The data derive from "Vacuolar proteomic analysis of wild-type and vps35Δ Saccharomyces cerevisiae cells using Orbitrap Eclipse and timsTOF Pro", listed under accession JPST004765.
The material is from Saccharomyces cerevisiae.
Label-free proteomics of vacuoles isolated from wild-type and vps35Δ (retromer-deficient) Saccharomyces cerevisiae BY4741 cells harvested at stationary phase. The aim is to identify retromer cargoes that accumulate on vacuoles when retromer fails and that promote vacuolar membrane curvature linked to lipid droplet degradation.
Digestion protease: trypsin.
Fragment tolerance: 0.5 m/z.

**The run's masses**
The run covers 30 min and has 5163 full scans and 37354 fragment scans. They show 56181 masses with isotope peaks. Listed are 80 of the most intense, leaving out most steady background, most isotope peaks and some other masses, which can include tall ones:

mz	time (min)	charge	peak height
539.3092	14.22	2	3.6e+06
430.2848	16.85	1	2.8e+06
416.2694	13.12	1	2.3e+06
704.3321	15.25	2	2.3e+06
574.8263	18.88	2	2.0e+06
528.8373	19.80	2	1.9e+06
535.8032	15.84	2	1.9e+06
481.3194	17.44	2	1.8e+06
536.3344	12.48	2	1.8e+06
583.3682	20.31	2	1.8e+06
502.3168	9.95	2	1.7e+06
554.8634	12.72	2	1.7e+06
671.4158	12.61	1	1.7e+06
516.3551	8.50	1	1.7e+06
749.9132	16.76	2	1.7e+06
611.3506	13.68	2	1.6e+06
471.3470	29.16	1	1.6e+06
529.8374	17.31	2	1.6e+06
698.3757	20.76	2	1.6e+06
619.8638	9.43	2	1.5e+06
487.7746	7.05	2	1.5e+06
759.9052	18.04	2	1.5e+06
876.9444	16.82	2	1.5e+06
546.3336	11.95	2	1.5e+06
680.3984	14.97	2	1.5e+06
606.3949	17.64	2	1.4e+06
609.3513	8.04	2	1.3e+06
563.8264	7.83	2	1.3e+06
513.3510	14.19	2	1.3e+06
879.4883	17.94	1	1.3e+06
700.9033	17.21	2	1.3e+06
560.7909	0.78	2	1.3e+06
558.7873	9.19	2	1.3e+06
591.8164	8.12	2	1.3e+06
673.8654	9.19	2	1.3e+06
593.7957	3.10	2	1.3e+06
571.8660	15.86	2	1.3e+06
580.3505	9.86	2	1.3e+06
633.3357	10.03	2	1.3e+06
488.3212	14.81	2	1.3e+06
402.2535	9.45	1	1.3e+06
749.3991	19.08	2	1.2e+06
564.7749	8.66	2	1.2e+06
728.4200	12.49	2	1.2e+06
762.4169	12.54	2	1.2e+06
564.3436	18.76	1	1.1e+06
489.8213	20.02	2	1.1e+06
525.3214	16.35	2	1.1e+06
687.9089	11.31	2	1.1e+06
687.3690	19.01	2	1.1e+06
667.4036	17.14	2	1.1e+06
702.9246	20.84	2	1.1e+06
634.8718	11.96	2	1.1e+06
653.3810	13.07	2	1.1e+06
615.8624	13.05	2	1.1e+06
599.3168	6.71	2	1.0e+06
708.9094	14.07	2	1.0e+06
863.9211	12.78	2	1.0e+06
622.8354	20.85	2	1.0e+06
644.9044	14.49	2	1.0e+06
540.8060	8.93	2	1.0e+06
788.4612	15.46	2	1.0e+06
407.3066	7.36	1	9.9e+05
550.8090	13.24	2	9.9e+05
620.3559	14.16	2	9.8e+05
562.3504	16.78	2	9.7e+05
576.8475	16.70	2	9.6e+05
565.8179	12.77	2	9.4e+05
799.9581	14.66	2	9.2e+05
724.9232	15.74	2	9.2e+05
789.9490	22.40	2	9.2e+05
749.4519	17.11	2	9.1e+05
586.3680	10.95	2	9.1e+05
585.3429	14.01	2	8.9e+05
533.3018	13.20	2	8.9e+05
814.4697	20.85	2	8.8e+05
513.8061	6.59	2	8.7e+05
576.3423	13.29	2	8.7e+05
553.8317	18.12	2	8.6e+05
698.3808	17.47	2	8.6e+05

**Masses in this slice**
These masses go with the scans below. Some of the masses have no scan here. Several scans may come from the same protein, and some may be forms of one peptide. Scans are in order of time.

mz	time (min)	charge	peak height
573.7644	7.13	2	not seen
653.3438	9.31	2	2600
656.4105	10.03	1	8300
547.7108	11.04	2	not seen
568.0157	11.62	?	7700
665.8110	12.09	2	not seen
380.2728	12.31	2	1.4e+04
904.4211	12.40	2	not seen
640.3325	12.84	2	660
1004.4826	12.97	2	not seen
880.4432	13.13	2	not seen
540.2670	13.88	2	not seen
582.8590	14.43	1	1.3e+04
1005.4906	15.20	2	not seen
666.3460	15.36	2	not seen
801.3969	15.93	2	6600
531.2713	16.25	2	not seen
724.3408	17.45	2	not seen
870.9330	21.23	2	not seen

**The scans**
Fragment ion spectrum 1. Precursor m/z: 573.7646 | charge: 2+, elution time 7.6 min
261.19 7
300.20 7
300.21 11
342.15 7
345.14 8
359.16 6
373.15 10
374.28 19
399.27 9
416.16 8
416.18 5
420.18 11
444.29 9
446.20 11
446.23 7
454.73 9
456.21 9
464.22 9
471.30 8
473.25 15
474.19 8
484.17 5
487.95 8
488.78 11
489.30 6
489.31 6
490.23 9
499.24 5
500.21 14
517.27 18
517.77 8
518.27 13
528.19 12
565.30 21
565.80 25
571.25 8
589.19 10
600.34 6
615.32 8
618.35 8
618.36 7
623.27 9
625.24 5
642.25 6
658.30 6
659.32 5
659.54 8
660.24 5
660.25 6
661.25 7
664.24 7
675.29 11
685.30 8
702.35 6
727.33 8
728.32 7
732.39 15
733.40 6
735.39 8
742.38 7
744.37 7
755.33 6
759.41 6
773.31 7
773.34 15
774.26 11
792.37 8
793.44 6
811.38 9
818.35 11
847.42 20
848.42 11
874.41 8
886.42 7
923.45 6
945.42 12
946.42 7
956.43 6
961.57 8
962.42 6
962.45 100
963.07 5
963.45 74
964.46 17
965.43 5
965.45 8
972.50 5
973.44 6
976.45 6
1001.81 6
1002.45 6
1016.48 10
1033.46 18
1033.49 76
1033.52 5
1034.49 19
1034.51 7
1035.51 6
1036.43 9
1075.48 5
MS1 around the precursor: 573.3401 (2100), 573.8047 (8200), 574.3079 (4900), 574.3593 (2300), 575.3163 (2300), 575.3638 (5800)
Peak assignments: y2+ 261.19 | b3+ 300.21 | y3+ 374.28 | y4-H2O+ 471.30 | y4+ 489.31 | y9++ 517.27 | y5-H2O+ 600.34 | y5+ 618.35 | b6+ 658.30 | y6+ 732.39 | y6+ 13C 733.40 | b7-H2O+ 755.33 | b7+ 773.34 | y7+ 847.42 | y7+ 13C 848.42 | b8+ 886.42 | y8-NH3+ 945.42 | y8-NH3+ 13C 946.42 | y8+ 962.45 | a9+ 972.50 | y9-NH3+ 1016.48 | y9+ 1033.49
Top candidate: IADDNEDLNK - 0.99
Source protein: Probable intramembrane protease YKL100C (YKL100C, P34248)

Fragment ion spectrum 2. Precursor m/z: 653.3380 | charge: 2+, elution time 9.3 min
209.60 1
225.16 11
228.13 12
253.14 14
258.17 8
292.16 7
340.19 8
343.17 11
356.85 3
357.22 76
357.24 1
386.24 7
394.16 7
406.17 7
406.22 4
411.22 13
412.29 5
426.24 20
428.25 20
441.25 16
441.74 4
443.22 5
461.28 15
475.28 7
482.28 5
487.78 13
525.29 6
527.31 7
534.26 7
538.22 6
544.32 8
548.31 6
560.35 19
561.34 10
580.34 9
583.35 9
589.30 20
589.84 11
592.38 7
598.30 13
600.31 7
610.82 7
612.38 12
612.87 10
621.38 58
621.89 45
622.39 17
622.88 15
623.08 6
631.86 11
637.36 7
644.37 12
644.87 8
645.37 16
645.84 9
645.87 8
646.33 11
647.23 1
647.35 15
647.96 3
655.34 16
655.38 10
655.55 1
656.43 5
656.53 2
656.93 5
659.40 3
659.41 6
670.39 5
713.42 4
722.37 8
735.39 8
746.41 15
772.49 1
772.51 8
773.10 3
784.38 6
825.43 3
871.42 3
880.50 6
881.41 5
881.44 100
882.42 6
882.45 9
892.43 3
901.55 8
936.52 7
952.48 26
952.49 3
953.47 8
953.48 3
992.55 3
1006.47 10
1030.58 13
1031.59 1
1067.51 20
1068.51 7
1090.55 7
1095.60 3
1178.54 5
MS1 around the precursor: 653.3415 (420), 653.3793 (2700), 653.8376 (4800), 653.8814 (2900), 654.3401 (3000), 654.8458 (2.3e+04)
Peak assignments: b2-H2O+ 258.17 | y4-H2O+ 443.22 | y4+ 461.28 | b8++ 487.78 | b4+ 534.26 | y5+ 560.35 | b10++ or y10-H2O++ 580.34 | y10++ 589.30 | parent-H2O++ 644.37 | b5+ 647.35 | y6+ 659.41 | b6+ 746.41 | y7+ 772.51 | y8+ 901.55 | y9+ 1030.58 | y9+ 13C 1031.59
Top candidate: KM(ox)EELVVENAK - 0.90
Source protein: Glyoxylate reductase 1 (GOR1, P53839)

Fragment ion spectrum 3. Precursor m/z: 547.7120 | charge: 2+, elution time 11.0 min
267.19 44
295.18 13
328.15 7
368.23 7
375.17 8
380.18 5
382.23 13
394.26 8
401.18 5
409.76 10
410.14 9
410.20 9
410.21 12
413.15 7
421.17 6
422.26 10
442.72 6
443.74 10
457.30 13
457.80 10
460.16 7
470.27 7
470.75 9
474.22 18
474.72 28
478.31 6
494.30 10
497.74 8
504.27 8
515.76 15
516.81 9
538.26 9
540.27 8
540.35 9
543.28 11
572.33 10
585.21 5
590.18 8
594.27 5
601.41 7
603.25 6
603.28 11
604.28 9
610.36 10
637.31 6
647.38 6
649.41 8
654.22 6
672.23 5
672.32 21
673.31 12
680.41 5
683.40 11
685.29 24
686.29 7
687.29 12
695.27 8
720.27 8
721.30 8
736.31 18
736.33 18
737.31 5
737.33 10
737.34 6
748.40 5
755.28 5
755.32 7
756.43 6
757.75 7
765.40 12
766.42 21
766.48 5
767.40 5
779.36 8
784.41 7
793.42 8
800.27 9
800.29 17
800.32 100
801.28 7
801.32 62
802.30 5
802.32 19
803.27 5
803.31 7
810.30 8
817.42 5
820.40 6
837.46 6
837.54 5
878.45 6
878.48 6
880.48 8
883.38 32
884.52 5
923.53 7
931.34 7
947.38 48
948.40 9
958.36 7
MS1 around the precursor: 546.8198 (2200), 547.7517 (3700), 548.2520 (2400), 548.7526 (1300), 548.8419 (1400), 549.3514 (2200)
Peak assignments: a2+ 267.19 | b2+ 295.18 | a3+ 382.23 | b3+ 410.21 | y7++ 474.22 | y4+ 538.26 | y5+ 685.29 | y6+ 800.32 | y7+ 947.38
Top candidate: FFDM(ox)M(ox)DEK - 0.90
Source protein: Probable intramembrane protease YKL100C (YKL100C, P34248)

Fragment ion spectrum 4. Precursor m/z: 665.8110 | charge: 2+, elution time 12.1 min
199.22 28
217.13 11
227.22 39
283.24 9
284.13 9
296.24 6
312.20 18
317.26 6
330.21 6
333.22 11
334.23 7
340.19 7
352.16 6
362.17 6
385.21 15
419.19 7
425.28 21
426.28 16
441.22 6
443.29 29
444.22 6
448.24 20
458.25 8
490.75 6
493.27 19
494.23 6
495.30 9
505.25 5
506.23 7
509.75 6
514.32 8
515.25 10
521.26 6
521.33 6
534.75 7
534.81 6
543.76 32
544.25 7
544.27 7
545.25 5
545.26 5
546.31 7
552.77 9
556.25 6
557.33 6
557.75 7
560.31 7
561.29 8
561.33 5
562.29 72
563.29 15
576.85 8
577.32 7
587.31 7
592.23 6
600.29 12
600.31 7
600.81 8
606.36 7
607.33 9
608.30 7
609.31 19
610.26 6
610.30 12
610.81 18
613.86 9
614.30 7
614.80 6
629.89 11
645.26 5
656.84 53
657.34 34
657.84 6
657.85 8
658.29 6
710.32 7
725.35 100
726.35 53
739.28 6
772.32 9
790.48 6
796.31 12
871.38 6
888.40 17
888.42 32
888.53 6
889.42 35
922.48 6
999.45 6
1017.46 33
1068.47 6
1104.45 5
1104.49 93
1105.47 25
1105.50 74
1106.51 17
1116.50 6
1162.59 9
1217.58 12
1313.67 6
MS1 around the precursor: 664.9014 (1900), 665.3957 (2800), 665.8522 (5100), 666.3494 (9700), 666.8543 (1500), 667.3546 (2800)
Peak assignments: a2+ 199.22 | b2+ 227.22 | b3-H2O+ 296.24 | y3+ 333.22 | b4-H2O+ 425.28 | b4+ 443.29 | b4+ 13C 444.22 | y4+ 448.24 | y9-H2O++ 543.76 | y5-H2O+ 544.27 | y9++ 552.77 | y5+ 562.29 | y5+ 13C 563.29 | y10-H2O++ 600.29 | b5+ 606.36 | y10++ 609.31 | parent-H2O++ 656.84 | y6+ 725.35 | y6+ 13C 726.35 | y7-NH3+ 871.38 | y7+ 888.42 | y8-H2O+ 999.45 | y8+ 1017.46 | y9+ 1104.49 | y9+ 13C 1105.47 | y10+ 1217.58
Top candidate: ILSEYYNDADK - 0.99
Source protein: Probable intramembrane protease YKL100C (YKL100C, P34248)

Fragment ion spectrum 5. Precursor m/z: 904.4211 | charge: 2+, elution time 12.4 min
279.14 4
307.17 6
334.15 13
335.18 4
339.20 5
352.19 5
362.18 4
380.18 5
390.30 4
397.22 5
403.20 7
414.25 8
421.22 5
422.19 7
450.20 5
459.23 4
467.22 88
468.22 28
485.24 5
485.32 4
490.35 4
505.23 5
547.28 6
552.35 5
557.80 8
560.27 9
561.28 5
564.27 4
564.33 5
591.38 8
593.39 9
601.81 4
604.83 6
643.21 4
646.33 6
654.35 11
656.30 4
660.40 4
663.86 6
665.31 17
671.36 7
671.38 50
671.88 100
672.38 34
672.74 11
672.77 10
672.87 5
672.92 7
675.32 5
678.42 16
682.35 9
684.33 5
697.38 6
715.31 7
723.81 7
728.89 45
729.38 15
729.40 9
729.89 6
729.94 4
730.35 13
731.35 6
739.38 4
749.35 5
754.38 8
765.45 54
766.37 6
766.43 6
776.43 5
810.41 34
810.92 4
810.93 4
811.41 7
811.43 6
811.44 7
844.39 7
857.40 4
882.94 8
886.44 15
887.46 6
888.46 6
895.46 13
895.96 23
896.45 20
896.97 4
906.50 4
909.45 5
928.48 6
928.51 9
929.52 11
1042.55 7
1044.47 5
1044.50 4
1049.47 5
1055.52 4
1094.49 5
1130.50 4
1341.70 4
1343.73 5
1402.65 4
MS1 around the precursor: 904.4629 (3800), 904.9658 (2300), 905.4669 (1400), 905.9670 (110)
Peak assignments: b3-H2O+ 334.15 | b3+ 352.19 | b4+ 467.22 | b4+ 13C 468.22 | y4+ 490.35 | b5+ 564.33 | y5+ 591.38 | y6-H2O+ 660.40 | b6+ 665.31 | y12++ 671.38 | y6+ 678.42 | y13++ 728.89 | y7+ 765.45 | b7+ 766.37 | y14++ 810.41 | parent-H2O++ 895.46 | y8+ 928.51 | y9+ 1042.55 | b10+ 1130.50 | y12+ 1341.70 | b13-NH3+ 1402.65
Top candidate: STYDPTTNYSSTTTLR - 0.99
Source protein: Phosphatidylinositol 4,5-bisphosphate 5-phosphatase INP54 (INP54, Q08227)

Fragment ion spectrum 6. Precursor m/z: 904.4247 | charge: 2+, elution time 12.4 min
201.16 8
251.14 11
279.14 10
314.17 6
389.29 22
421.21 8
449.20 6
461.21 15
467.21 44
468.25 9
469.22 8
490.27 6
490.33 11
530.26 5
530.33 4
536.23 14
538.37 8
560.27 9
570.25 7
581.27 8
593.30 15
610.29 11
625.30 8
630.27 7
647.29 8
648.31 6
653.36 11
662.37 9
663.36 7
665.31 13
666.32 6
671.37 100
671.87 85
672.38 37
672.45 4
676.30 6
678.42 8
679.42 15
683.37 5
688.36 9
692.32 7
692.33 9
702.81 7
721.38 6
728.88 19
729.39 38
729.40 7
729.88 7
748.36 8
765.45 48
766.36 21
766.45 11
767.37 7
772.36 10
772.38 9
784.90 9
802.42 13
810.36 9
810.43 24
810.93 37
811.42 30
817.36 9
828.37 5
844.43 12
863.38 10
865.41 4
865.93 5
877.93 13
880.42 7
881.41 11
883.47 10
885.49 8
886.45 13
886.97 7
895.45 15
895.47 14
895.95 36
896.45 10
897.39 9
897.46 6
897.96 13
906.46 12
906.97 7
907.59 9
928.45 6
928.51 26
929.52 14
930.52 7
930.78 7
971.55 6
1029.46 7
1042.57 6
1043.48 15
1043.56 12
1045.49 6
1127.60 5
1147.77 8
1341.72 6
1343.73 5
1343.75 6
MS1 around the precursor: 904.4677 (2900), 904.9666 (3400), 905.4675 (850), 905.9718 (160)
The same precursor as scan 5 and at about the same time. The peaks in common include scan 5's y6+, y7+, y8+, y9+, y12+, y12++, y13++ and y14++.
Peak assignments: y3+ 389.29 | b4-H2O+ 449.20 | b4+ 467.21 | b4+ 13C 468.25 | y4+ 490.33 | a5+ 536.23 | b6-H2O+ 647.29 | b6+ 665.31 | b6+ 13C 666.32 | y12++ 671.37 | y6+ 678.42 | y13++ 728.88 | b7-H2O+ 748.36 | y7+ 765.45 | b7+ 766.36 | y14++ 810.43 | b8-NH3+ 863.38 | b8+ 880.42 | parent-H2O++ 895.45 | y8+ 928.51 | y8+ 13C 929.52 | y9+ 1042.57 | b9+ 1043.48 | y12+ 1341.72
Top candidate: STYDPTTNYSSTTTLR - 0.90
Source protein: Phosphatidylinositol 4,5-bisphosphate 5-phosphatase INP54 (INP54, Q08227)

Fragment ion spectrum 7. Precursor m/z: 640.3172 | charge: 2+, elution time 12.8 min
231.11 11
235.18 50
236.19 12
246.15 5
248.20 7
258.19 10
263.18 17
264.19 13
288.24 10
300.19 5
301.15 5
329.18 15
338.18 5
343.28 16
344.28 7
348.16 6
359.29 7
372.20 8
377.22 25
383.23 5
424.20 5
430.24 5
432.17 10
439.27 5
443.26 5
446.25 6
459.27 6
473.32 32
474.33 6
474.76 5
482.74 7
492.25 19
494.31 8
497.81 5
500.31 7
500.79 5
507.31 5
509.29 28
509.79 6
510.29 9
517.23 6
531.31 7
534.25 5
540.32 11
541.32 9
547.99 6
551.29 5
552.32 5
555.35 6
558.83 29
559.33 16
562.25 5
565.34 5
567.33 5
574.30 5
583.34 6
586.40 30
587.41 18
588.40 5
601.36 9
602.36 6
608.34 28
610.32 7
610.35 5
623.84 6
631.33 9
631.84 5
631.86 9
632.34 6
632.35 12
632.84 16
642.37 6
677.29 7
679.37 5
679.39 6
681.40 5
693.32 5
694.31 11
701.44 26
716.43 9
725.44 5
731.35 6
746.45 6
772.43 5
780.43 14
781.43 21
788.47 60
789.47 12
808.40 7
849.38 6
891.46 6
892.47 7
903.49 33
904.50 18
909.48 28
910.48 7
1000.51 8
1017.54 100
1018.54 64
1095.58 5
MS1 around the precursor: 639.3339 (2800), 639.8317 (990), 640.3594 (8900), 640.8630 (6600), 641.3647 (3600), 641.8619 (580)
Peak assignments: a2+ 235.18 | b2+ 263.18 | y2+ 288.24 | b3+ 377.22 | y4+ 473.32 | b4+ 492.25 | y9++ 509.29 | a5+ 551.29 | y10++ 558.83 | b5-NH3+ 562.25 | y5+ 586.40 | parent-H2O++ 631.33 | b6-NH3+ 677.29 | b6+ 694.31 | y6+ 701.44 | y7+ 788.47 | y7+ 13C 789.47 | y8+ 903.49 | y8+ 13C 904.50 | y9-NH3+ 1000.51 | y9+ 1017.54 | y9+ 13C 1018.54
Top candidate: YVNDSDINALR - 0.99
Source protein: Guanine nucleotide-binding protein subunit beta (STE4, P18851)

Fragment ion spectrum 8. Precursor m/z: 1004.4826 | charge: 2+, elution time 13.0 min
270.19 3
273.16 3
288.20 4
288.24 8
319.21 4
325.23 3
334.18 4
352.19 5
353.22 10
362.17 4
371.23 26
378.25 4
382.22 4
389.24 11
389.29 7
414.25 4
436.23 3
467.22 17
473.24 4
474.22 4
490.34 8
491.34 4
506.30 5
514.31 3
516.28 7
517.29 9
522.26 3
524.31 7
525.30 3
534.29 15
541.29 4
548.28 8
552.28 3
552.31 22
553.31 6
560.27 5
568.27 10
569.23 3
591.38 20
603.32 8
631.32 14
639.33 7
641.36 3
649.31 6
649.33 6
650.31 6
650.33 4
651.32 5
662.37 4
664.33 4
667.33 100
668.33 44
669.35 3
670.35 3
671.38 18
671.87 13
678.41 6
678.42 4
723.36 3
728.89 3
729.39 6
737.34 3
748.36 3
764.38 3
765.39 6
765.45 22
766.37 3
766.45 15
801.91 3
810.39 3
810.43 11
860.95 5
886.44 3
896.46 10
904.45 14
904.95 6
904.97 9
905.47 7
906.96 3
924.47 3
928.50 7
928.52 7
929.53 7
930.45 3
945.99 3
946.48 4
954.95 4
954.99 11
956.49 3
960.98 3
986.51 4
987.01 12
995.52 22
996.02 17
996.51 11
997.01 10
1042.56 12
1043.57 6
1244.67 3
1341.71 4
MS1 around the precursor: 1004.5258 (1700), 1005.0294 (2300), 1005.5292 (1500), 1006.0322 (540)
Against scan 6, the neutral mass is about 200.12 Da heavier. Recurring here: scan 6's y4+, y6+, y7+, y8+, y9+, y12+, y12++ and y14++. Shifted by that mass: that scan's b4+ to 667.33 (b6+ here).
Peak assignments: y2+ or b3+ 288.24 | b4-H2O+ or y3-H2O+ 371.23 | b4+ or y3+ 389.24 | y4+ 490.34 | a5+ 524.31 | b5-H2O+ 534.29 | b5+ 552.31 | b5+ 13C 553.31 | y5+ 591.38 | a6+ 639.33 | b6-H2O+ 649.31 | b6+ 667.33 | b6+ 13C 668.33 | y12++ 671.38 | y6+ 678.41 | b7+ 764.38 | y7+ 765.45 | y7+ 13C 766.37 | y14++ 810.43 | y16++ 904.45 | y8+ 928.52 | y17++ 954.99 | parent-H2O++ 995.52 | y9+ 1042.56 | y9+ 13C 1043.57 | y11+ 1244.67 | y12+ 1341.71
Top candidate: VTSTYDPTTNYSSTTTLR - 0.99
Source protein: Phosphatidylinositol 4,5-bisphosphate 5-phosphatase INP54 (INP54, Q08227)

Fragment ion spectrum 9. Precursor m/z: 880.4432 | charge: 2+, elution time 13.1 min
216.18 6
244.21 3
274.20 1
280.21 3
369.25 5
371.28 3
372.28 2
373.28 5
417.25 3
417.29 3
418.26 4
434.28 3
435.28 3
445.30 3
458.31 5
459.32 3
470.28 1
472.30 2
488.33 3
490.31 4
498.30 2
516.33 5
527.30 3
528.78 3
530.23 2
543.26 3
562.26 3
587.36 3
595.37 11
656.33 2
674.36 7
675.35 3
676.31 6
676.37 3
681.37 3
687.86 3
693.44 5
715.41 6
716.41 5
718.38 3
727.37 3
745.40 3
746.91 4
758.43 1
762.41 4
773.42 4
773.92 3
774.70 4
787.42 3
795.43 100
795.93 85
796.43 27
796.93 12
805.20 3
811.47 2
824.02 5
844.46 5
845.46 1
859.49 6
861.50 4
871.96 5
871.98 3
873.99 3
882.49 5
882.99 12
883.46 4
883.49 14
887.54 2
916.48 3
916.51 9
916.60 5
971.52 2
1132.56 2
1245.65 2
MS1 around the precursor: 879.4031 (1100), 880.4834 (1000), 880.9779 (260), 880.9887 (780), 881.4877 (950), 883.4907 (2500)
Peak assignments: b4+ 369.25 | y3+ 371.28 | y4+ 458.31 | a5+ 488.33 | b5-H2O+ 498.30 | b5+ 516.33 | b6+ 587.36 | y5+ 595.37 | b7+ 715.41 | y13++ 746.91 | y6+ 758.43 | y14++ 795.43 | b8+ 844.46 | b8+ 13C 845.46 | y7+ 859.49 | b9-H2O+ 883.49 | y8+ 916.51
Top candidate: AVPTFAQEGTYHSVPR - 0.99
Source protein: Phosphatidylinositol 4,5-bisphosphate 5-phosphatase INP54 (INP54, Q08227)

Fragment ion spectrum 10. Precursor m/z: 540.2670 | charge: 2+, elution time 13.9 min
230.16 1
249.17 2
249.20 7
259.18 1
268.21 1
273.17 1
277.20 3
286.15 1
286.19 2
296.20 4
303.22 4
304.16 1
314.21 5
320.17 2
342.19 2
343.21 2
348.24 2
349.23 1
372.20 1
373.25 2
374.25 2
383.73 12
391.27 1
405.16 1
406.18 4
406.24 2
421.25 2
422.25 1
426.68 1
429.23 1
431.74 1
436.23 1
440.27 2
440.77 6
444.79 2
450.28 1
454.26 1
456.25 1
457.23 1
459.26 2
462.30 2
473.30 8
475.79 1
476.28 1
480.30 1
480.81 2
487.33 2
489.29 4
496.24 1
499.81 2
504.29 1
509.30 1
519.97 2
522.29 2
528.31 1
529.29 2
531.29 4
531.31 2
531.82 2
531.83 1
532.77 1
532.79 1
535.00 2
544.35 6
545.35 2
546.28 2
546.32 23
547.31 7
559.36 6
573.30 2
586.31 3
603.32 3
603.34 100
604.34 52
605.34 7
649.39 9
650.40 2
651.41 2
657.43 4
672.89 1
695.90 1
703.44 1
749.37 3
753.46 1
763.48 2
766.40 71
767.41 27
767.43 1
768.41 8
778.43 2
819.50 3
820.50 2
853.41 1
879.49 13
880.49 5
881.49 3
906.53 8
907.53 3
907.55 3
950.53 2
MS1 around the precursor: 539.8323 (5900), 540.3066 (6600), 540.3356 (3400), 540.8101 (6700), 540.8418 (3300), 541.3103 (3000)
Peak assignments: b3-H2O+ 296.20 | y2+ 303.22 | b3+ 314.21 | y6++ 383.73 | y7++ 440.27 | b4-H2O+ 459.26 | y3+ 489.29 | parent-H2O++ 531.29 | y4+ 546.32 | y4+ 13C 547.31 | b6-H2O+ 573.30 | y5-NH3+ 586.31 | y5+ 603.34 | y5+ 13C 604.34 | y6+ 766.40 | y6+ 13C 767.41 | y7+ 879.49 | y7+ 13C 880.49 | y8+ 950.53
Top candidate: EALYGGWQR - 0.99
Source protein: DnaJ-related protein SCJ1 (SCJ1, P25303)

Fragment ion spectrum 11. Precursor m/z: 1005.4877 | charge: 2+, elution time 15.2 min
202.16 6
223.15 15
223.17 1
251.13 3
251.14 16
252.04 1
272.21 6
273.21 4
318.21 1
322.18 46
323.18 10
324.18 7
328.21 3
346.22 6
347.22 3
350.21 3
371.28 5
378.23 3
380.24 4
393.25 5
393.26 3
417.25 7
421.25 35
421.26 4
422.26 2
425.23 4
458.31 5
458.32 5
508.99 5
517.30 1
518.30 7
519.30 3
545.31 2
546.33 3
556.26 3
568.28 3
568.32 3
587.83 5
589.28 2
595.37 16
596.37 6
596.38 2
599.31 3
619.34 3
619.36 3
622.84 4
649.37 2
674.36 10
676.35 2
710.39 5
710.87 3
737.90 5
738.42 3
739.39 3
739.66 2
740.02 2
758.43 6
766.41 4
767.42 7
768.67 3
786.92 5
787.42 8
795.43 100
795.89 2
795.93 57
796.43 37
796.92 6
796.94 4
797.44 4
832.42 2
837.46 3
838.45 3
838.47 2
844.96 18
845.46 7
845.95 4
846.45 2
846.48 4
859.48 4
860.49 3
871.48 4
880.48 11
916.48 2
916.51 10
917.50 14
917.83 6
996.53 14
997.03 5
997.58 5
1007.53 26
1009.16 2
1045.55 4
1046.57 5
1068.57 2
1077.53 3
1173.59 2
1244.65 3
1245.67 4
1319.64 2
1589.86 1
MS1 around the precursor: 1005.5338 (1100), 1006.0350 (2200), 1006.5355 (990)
Against scan 9, this peptide measures about 250.09 Da heavier. Recurring here: that scan's y3+, y4+, y5+, y6+, y7+, y8+ and y14++. Shifted by that mass: that scan's b4+ to 619.36 (b6+ here), b5+ to 766.41 (b7+ here), b6+ to 837.46 (b8+ here).
Peak assignments: a2+ 223.15 | b2+ 251.14 | y2+ 272.21 | b3+ 322.18 | y3+ 371.28 | a4+ 393.25 | b4+ 421.25 | y4+ 458.32 | b5+ 518.30 | b5+ 13C 519.30 | y5+ 595.37 | y5+ 13C 596.37 | b6+ 619.36 | y11++ 622.84 | a7+ 738.42 | y6+ 758.43 | b7+ 766.41 | y14++ 795.43 | b8+ 837.46 | y15++ 844.96 | y7+ 859.48 | y7+ 13C 860.49 | y16++ 880.48 | y8+ 916.51 | parent-H2O++ 996.53 | y9+ 1045.55 | b10-NH3+ 1077.53 | y10+ 1173.59 | y11+ 1244.65 | y14+ 1589.86
Top candidate: SYAVPTFAQEGTYHSVPR - 0.99
Source protein: Phosphatidylinositol 4,5-bisphosphate 5-phosphatase INP54 (INP54, Q08227)

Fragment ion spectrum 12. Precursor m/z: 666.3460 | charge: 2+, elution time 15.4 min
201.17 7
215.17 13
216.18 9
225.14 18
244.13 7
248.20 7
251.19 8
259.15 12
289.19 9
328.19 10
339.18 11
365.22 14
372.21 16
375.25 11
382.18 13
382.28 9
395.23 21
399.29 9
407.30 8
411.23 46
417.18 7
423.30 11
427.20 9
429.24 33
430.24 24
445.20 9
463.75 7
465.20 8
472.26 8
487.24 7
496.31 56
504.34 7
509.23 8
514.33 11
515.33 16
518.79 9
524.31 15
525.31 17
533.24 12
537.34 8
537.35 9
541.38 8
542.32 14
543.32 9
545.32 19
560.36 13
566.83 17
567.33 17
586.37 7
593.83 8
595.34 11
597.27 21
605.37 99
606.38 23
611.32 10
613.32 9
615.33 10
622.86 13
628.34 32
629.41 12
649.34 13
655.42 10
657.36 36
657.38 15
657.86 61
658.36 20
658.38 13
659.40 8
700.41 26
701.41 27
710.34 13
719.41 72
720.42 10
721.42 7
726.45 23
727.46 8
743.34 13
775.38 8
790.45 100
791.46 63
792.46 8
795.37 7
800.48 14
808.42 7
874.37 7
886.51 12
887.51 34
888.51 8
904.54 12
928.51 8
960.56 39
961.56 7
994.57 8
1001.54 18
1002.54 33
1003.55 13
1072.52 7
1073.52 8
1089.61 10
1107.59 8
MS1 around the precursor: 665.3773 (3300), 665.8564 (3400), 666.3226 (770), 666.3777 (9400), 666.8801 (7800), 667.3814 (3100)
Peak assignments: a2+ 215.17 | b2-H2O+ 225.14 | y2+ 248.20 | b3+ 372.21 | y3+ 395.23 | b4-H2O+ 411.23 | b4+ 429.24 | a5+ 514.33 | b5-H2O+ 524.31 | b5+ 542.32 | y10++ 545.32 | b6-H2O+ 595.34 | y5+ 605.37 | y5+ 13C 606.38 | b6+ 613.32 | parent-H2O++ 657.36 | y6-H2O+ 701.41 | b7-NH3+ 710.34 | y6+ 719.41 | y6+ 13C 720.42 | y7+ 790.45 | y7+ 13C 791.46 | y8-NH3+ 886.51 | y9+ 960.56 | y9+ 13C 961.56 | y10-NH3+ 1072.52 | y10+ 1089.61
Top candidate: ELEGIANPIM(ox)TK - 0.99
Source protein: Heat shock protein SSA3 (SSA3, P09435)

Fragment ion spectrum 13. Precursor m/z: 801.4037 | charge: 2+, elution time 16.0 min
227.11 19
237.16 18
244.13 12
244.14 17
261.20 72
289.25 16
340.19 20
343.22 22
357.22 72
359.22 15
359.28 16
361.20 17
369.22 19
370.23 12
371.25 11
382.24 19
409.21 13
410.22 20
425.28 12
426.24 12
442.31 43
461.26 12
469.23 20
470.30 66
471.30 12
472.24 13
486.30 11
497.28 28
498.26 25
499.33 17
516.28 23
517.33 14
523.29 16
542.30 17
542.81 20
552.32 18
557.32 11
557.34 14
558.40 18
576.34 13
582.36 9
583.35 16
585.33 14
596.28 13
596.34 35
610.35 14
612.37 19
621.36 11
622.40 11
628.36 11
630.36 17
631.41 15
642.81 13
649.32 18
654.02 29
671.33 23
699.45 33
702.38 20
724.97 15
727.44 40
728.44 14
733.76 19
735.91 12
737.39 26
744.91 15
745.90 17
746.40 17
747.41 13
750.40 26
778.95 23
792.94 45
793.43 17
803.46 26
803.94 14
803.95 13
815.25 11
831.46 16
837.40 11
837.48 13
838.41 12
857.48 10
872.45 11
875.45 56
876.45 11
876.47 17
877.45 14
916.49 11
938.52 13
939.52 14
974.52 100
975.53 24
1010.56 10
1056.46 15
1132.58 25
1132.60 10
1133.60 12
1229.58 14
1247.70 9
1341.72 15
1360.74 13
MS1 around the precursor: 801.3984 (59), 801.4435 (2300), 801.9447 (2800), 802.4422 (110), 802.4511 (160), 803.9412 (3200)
Peak assignments: y2-NH3+ 244.14 | y2+ 261.20 | b3-NH3+ 340.19 | b3+ 357.22 | a4+ 442.31 | b4+ 470.30 | b4+ 13C 471.30 | y9++ 523.29 | b5+ 557.34 | b6-H2O+ 610.35 | b6+ 628.36 | y5+ 631.41 | a7+ 699.45 | b7+ 727.44 | y13++ 744.91 | y6+ 746.40 | y7-H2O+ 857.48 | y7+ 875.45 | y7+ 13C 876.45 | y8+ 974.52 | y8+ 13C 975.53 | y10+ 1132.58 | b12+ 1341.72 | y12+ 1360.74
Top candidate: LQDISAVEDEIQNK - 0.99
Source protein: Guanine nucleotide-binding protein subunit beta (STE4, P18851)

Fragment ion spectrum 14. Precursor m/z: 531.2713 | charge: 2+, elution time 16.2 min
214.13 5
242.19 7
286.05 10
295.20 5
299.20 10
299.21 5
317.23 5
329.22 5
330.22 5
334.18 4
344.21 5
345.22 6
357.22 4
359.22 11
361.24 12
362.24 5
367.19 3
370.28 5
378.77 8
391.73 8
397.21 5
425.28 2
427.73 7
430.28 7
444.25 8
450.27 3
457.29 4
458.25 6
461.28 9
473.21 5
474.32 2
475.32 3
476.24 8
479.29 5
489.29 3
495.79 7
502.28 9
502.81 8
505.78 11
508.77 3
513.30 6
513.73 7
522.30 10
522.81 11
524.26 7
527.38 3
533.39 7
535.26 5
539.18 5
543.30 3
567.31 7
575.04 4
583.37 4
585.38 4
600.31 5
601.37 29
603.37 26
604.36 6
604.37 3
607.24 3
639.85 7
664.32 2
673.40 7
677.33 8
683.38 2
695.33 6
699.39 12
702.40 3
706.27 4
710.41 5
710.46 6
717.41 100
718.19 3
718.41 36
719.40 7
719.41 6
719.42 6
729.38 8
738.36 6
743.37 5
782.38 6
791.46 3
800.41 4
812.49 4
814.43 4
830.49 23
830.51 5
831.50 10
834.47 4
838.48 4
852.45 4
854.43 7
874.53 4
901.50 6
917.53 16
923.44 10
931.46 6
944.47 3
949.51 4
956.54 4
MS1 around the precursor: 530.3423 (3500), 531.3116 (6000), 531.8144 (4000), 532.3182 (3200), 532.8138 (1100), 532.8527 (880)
Peak assignments: a4+ 317.23 | y4+ 476.24 | parent-H2O++ 522.30 | y5+ 533.39 | b8-H2O+ 699.39 | y7+ 717.41
Top candidate: DAGTIAGMNVL - 0.80
Source protein: Heat shock protein SSA3 (SSA3, P09435), if the peptide is right

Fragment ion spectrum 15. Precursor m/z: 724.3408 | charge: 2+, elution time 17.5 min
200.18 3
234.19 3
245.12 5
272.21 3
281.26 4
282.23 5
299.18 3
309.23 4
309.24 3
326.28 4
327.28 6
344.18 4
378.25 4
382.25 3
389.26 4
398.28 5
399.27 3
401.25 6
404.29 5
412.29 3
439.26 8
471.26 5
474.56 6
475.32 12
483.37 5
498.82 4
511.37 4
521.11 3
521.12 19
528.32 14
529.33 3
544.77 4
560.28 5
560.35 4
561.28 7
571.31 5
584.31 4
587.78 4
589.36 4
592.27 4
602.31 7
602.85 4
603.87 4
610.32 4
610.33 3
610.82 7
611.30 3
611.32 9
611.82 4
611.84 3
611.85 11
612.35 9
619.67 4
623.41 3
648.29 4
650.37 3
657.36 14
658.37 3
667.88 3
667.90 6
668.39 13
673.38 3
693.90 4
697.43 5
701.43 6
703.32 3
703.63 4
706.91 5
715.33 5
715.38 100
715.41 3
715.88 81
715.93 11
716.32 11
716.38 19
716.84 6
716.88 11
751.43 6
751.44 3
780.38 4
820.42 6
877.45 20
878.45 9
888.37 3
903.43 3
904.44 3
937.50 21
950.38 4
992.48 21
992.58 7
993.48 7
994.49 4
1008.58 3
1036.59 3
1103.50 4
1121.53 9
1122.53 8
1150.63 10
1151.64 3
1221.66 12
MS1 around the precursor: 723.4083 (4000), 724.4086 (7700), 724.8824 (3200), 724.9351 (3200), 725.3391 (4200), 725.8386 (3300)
Peak assignments: a2+ 200.18 | y2+ 234.19 | a3+ 299.18 | b3-H2O+ 309.23 | b3+ 327.28 | y4+ 528.32 | y4+ 13C 529.33 | b5+ 571.31 | b6-H2O+ 610.32 | b6-NH3+ 611.32 | y5+ 657.36 | y5+ 13C 658.37 | parent-H2O++ 715.38 | y6+ 820.42 | y7+ 877.45 | y7+ 13C 878.45 | b8-NH3+ 903.43 | y8+ 992.48 | y9-H2O+ 1103.50 | y9+ 1121.53
Top candidate: QVVEDGYEFFSK - 0.99
Source protein: Serine/threonine-protein phosphatase PP1-2 (GLC7, P32598)

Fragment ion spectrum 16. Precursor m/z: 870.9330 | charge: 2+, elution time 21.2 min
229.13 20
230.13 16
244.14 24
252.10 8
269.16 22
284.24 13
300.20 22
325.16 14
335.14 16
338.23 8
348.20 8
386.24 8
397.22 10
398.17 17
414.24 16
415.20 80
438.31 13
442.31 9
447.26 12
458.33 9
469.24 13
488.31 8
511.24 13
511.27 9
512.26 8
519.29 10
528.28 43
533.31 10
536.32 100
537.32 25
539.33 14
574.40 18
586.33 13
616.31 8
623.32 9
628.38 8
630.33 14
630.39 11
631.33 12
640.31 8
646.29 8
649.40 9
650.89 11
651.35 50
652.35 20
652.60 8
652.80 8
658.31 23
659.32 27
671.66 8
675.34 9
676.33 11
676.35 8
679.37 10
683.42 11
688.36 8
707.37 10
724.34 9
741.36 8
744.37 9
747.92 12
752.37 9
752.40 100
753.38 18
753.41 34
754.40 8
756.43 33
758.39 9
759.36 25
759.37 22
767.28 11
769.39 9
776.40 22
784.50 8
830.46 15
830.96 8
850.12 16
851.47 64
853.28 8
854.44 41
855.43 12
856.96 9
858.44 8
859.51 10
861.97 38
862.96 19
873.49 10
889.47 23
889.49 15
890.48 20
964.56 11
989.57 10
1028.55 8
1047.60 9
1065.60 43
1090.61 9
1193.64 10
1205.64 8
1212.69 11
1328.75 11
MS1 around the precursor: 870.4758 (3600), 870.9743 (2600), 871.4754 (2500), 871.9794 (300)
Peak assignments: b2+ 229.13 | b3-NH3+ 269.16 | y2+ 338.23 | b4-H2O+ 397.22 | b4-NH3+ 398.17 | b4+ 415.20 | b5-NH3+ 511.24 | y4-NH3+ 519.29 | b5+ 528.28 | y9++ 533.31 | y4+ 536.32 | y4+ 13C 537.32 | y5+ 651.35 | y5+ 13C 652.35 | b6-NH3+ 658.31 | b6+ 675.34 | y6+ 752.40 | y6+ 13C 753.38 | y13++ 756.43 | b7-H2O+ 758.39 | b7-NH3+ 759.36 | b7+ 776.40 | y7+ 851.47 | b8+ 889.47 | y8+ 964.56 | y9-H2O+ 1047.60 | y9+ 1065.60 | y10+ 1212.69
Top candidate: NNGELFTLVTDPTYR at M+1 - 0.90
Source protein: Uncharacterized protein YGL082W (YGL082W, P53155)

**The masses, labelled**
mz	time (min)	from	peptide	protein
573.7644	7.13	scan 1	IADDNEDLNK	YKL100C
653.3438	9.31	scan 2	KM(ox)EELVVENAK	GOR1
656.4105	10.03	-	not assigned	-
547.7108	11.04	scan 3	FFDM(ox)M(ox)DEK	YKL100C
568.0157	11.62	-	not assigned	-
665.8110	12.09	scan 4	ILSEYYNDADK	YKL100C
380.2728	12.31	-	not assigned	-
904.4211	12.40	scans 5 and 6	STYDPTTNYSSTTTLR	INP54
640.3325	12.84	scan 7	YVNDSDINALR	STE4
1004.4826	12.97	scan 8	VTSTYDPTTNYSSTTTLR	INP54
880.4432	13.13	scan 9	AVPTFAQEGTYHSVPR	INP54
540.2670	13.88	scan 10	EALYGGWQR	SCJ1
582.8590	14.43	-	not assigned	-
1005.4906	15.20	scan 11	SYAVPTFAQEGTYHSVPR	INP54
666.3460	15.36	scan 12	ELEGIANPIM(ox)TK	SSA3
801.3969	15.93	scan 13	LQDISAVEDEIQNK	STE4
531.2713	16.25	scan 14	DAGTIAGMNVL (uncertain)	SSA3, if the peptide is right
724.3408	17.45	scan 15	QVVEDGYEFFSK	GLC7
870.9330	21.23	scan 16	NNGELFTLVTDPTYR at M+1	YGL082W

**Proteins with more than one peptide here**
- Scans 1, 3 and 4: 3 peptides of Probable intramembrane protease YKL100C (YKL100C, P34248). These scans cover residues 149-156, 237-246 and 534-544 of its 587 residues.
- Scans 5, 6, 8, 9 and 11: 4 peptides of Phosphatidylinositol 4,5-bisphosphate 5-phosphatase INP54 (INP54, Q08227). These scans cover residues 209-226 and 287-304 of its 384 residues.
- Scans 7 and 13: 2 peptides of Guanine nucleotide-binding protein subunit beta (STE4, P18851). These scans cover residues 25-38 and 267-277 of its 423 residues.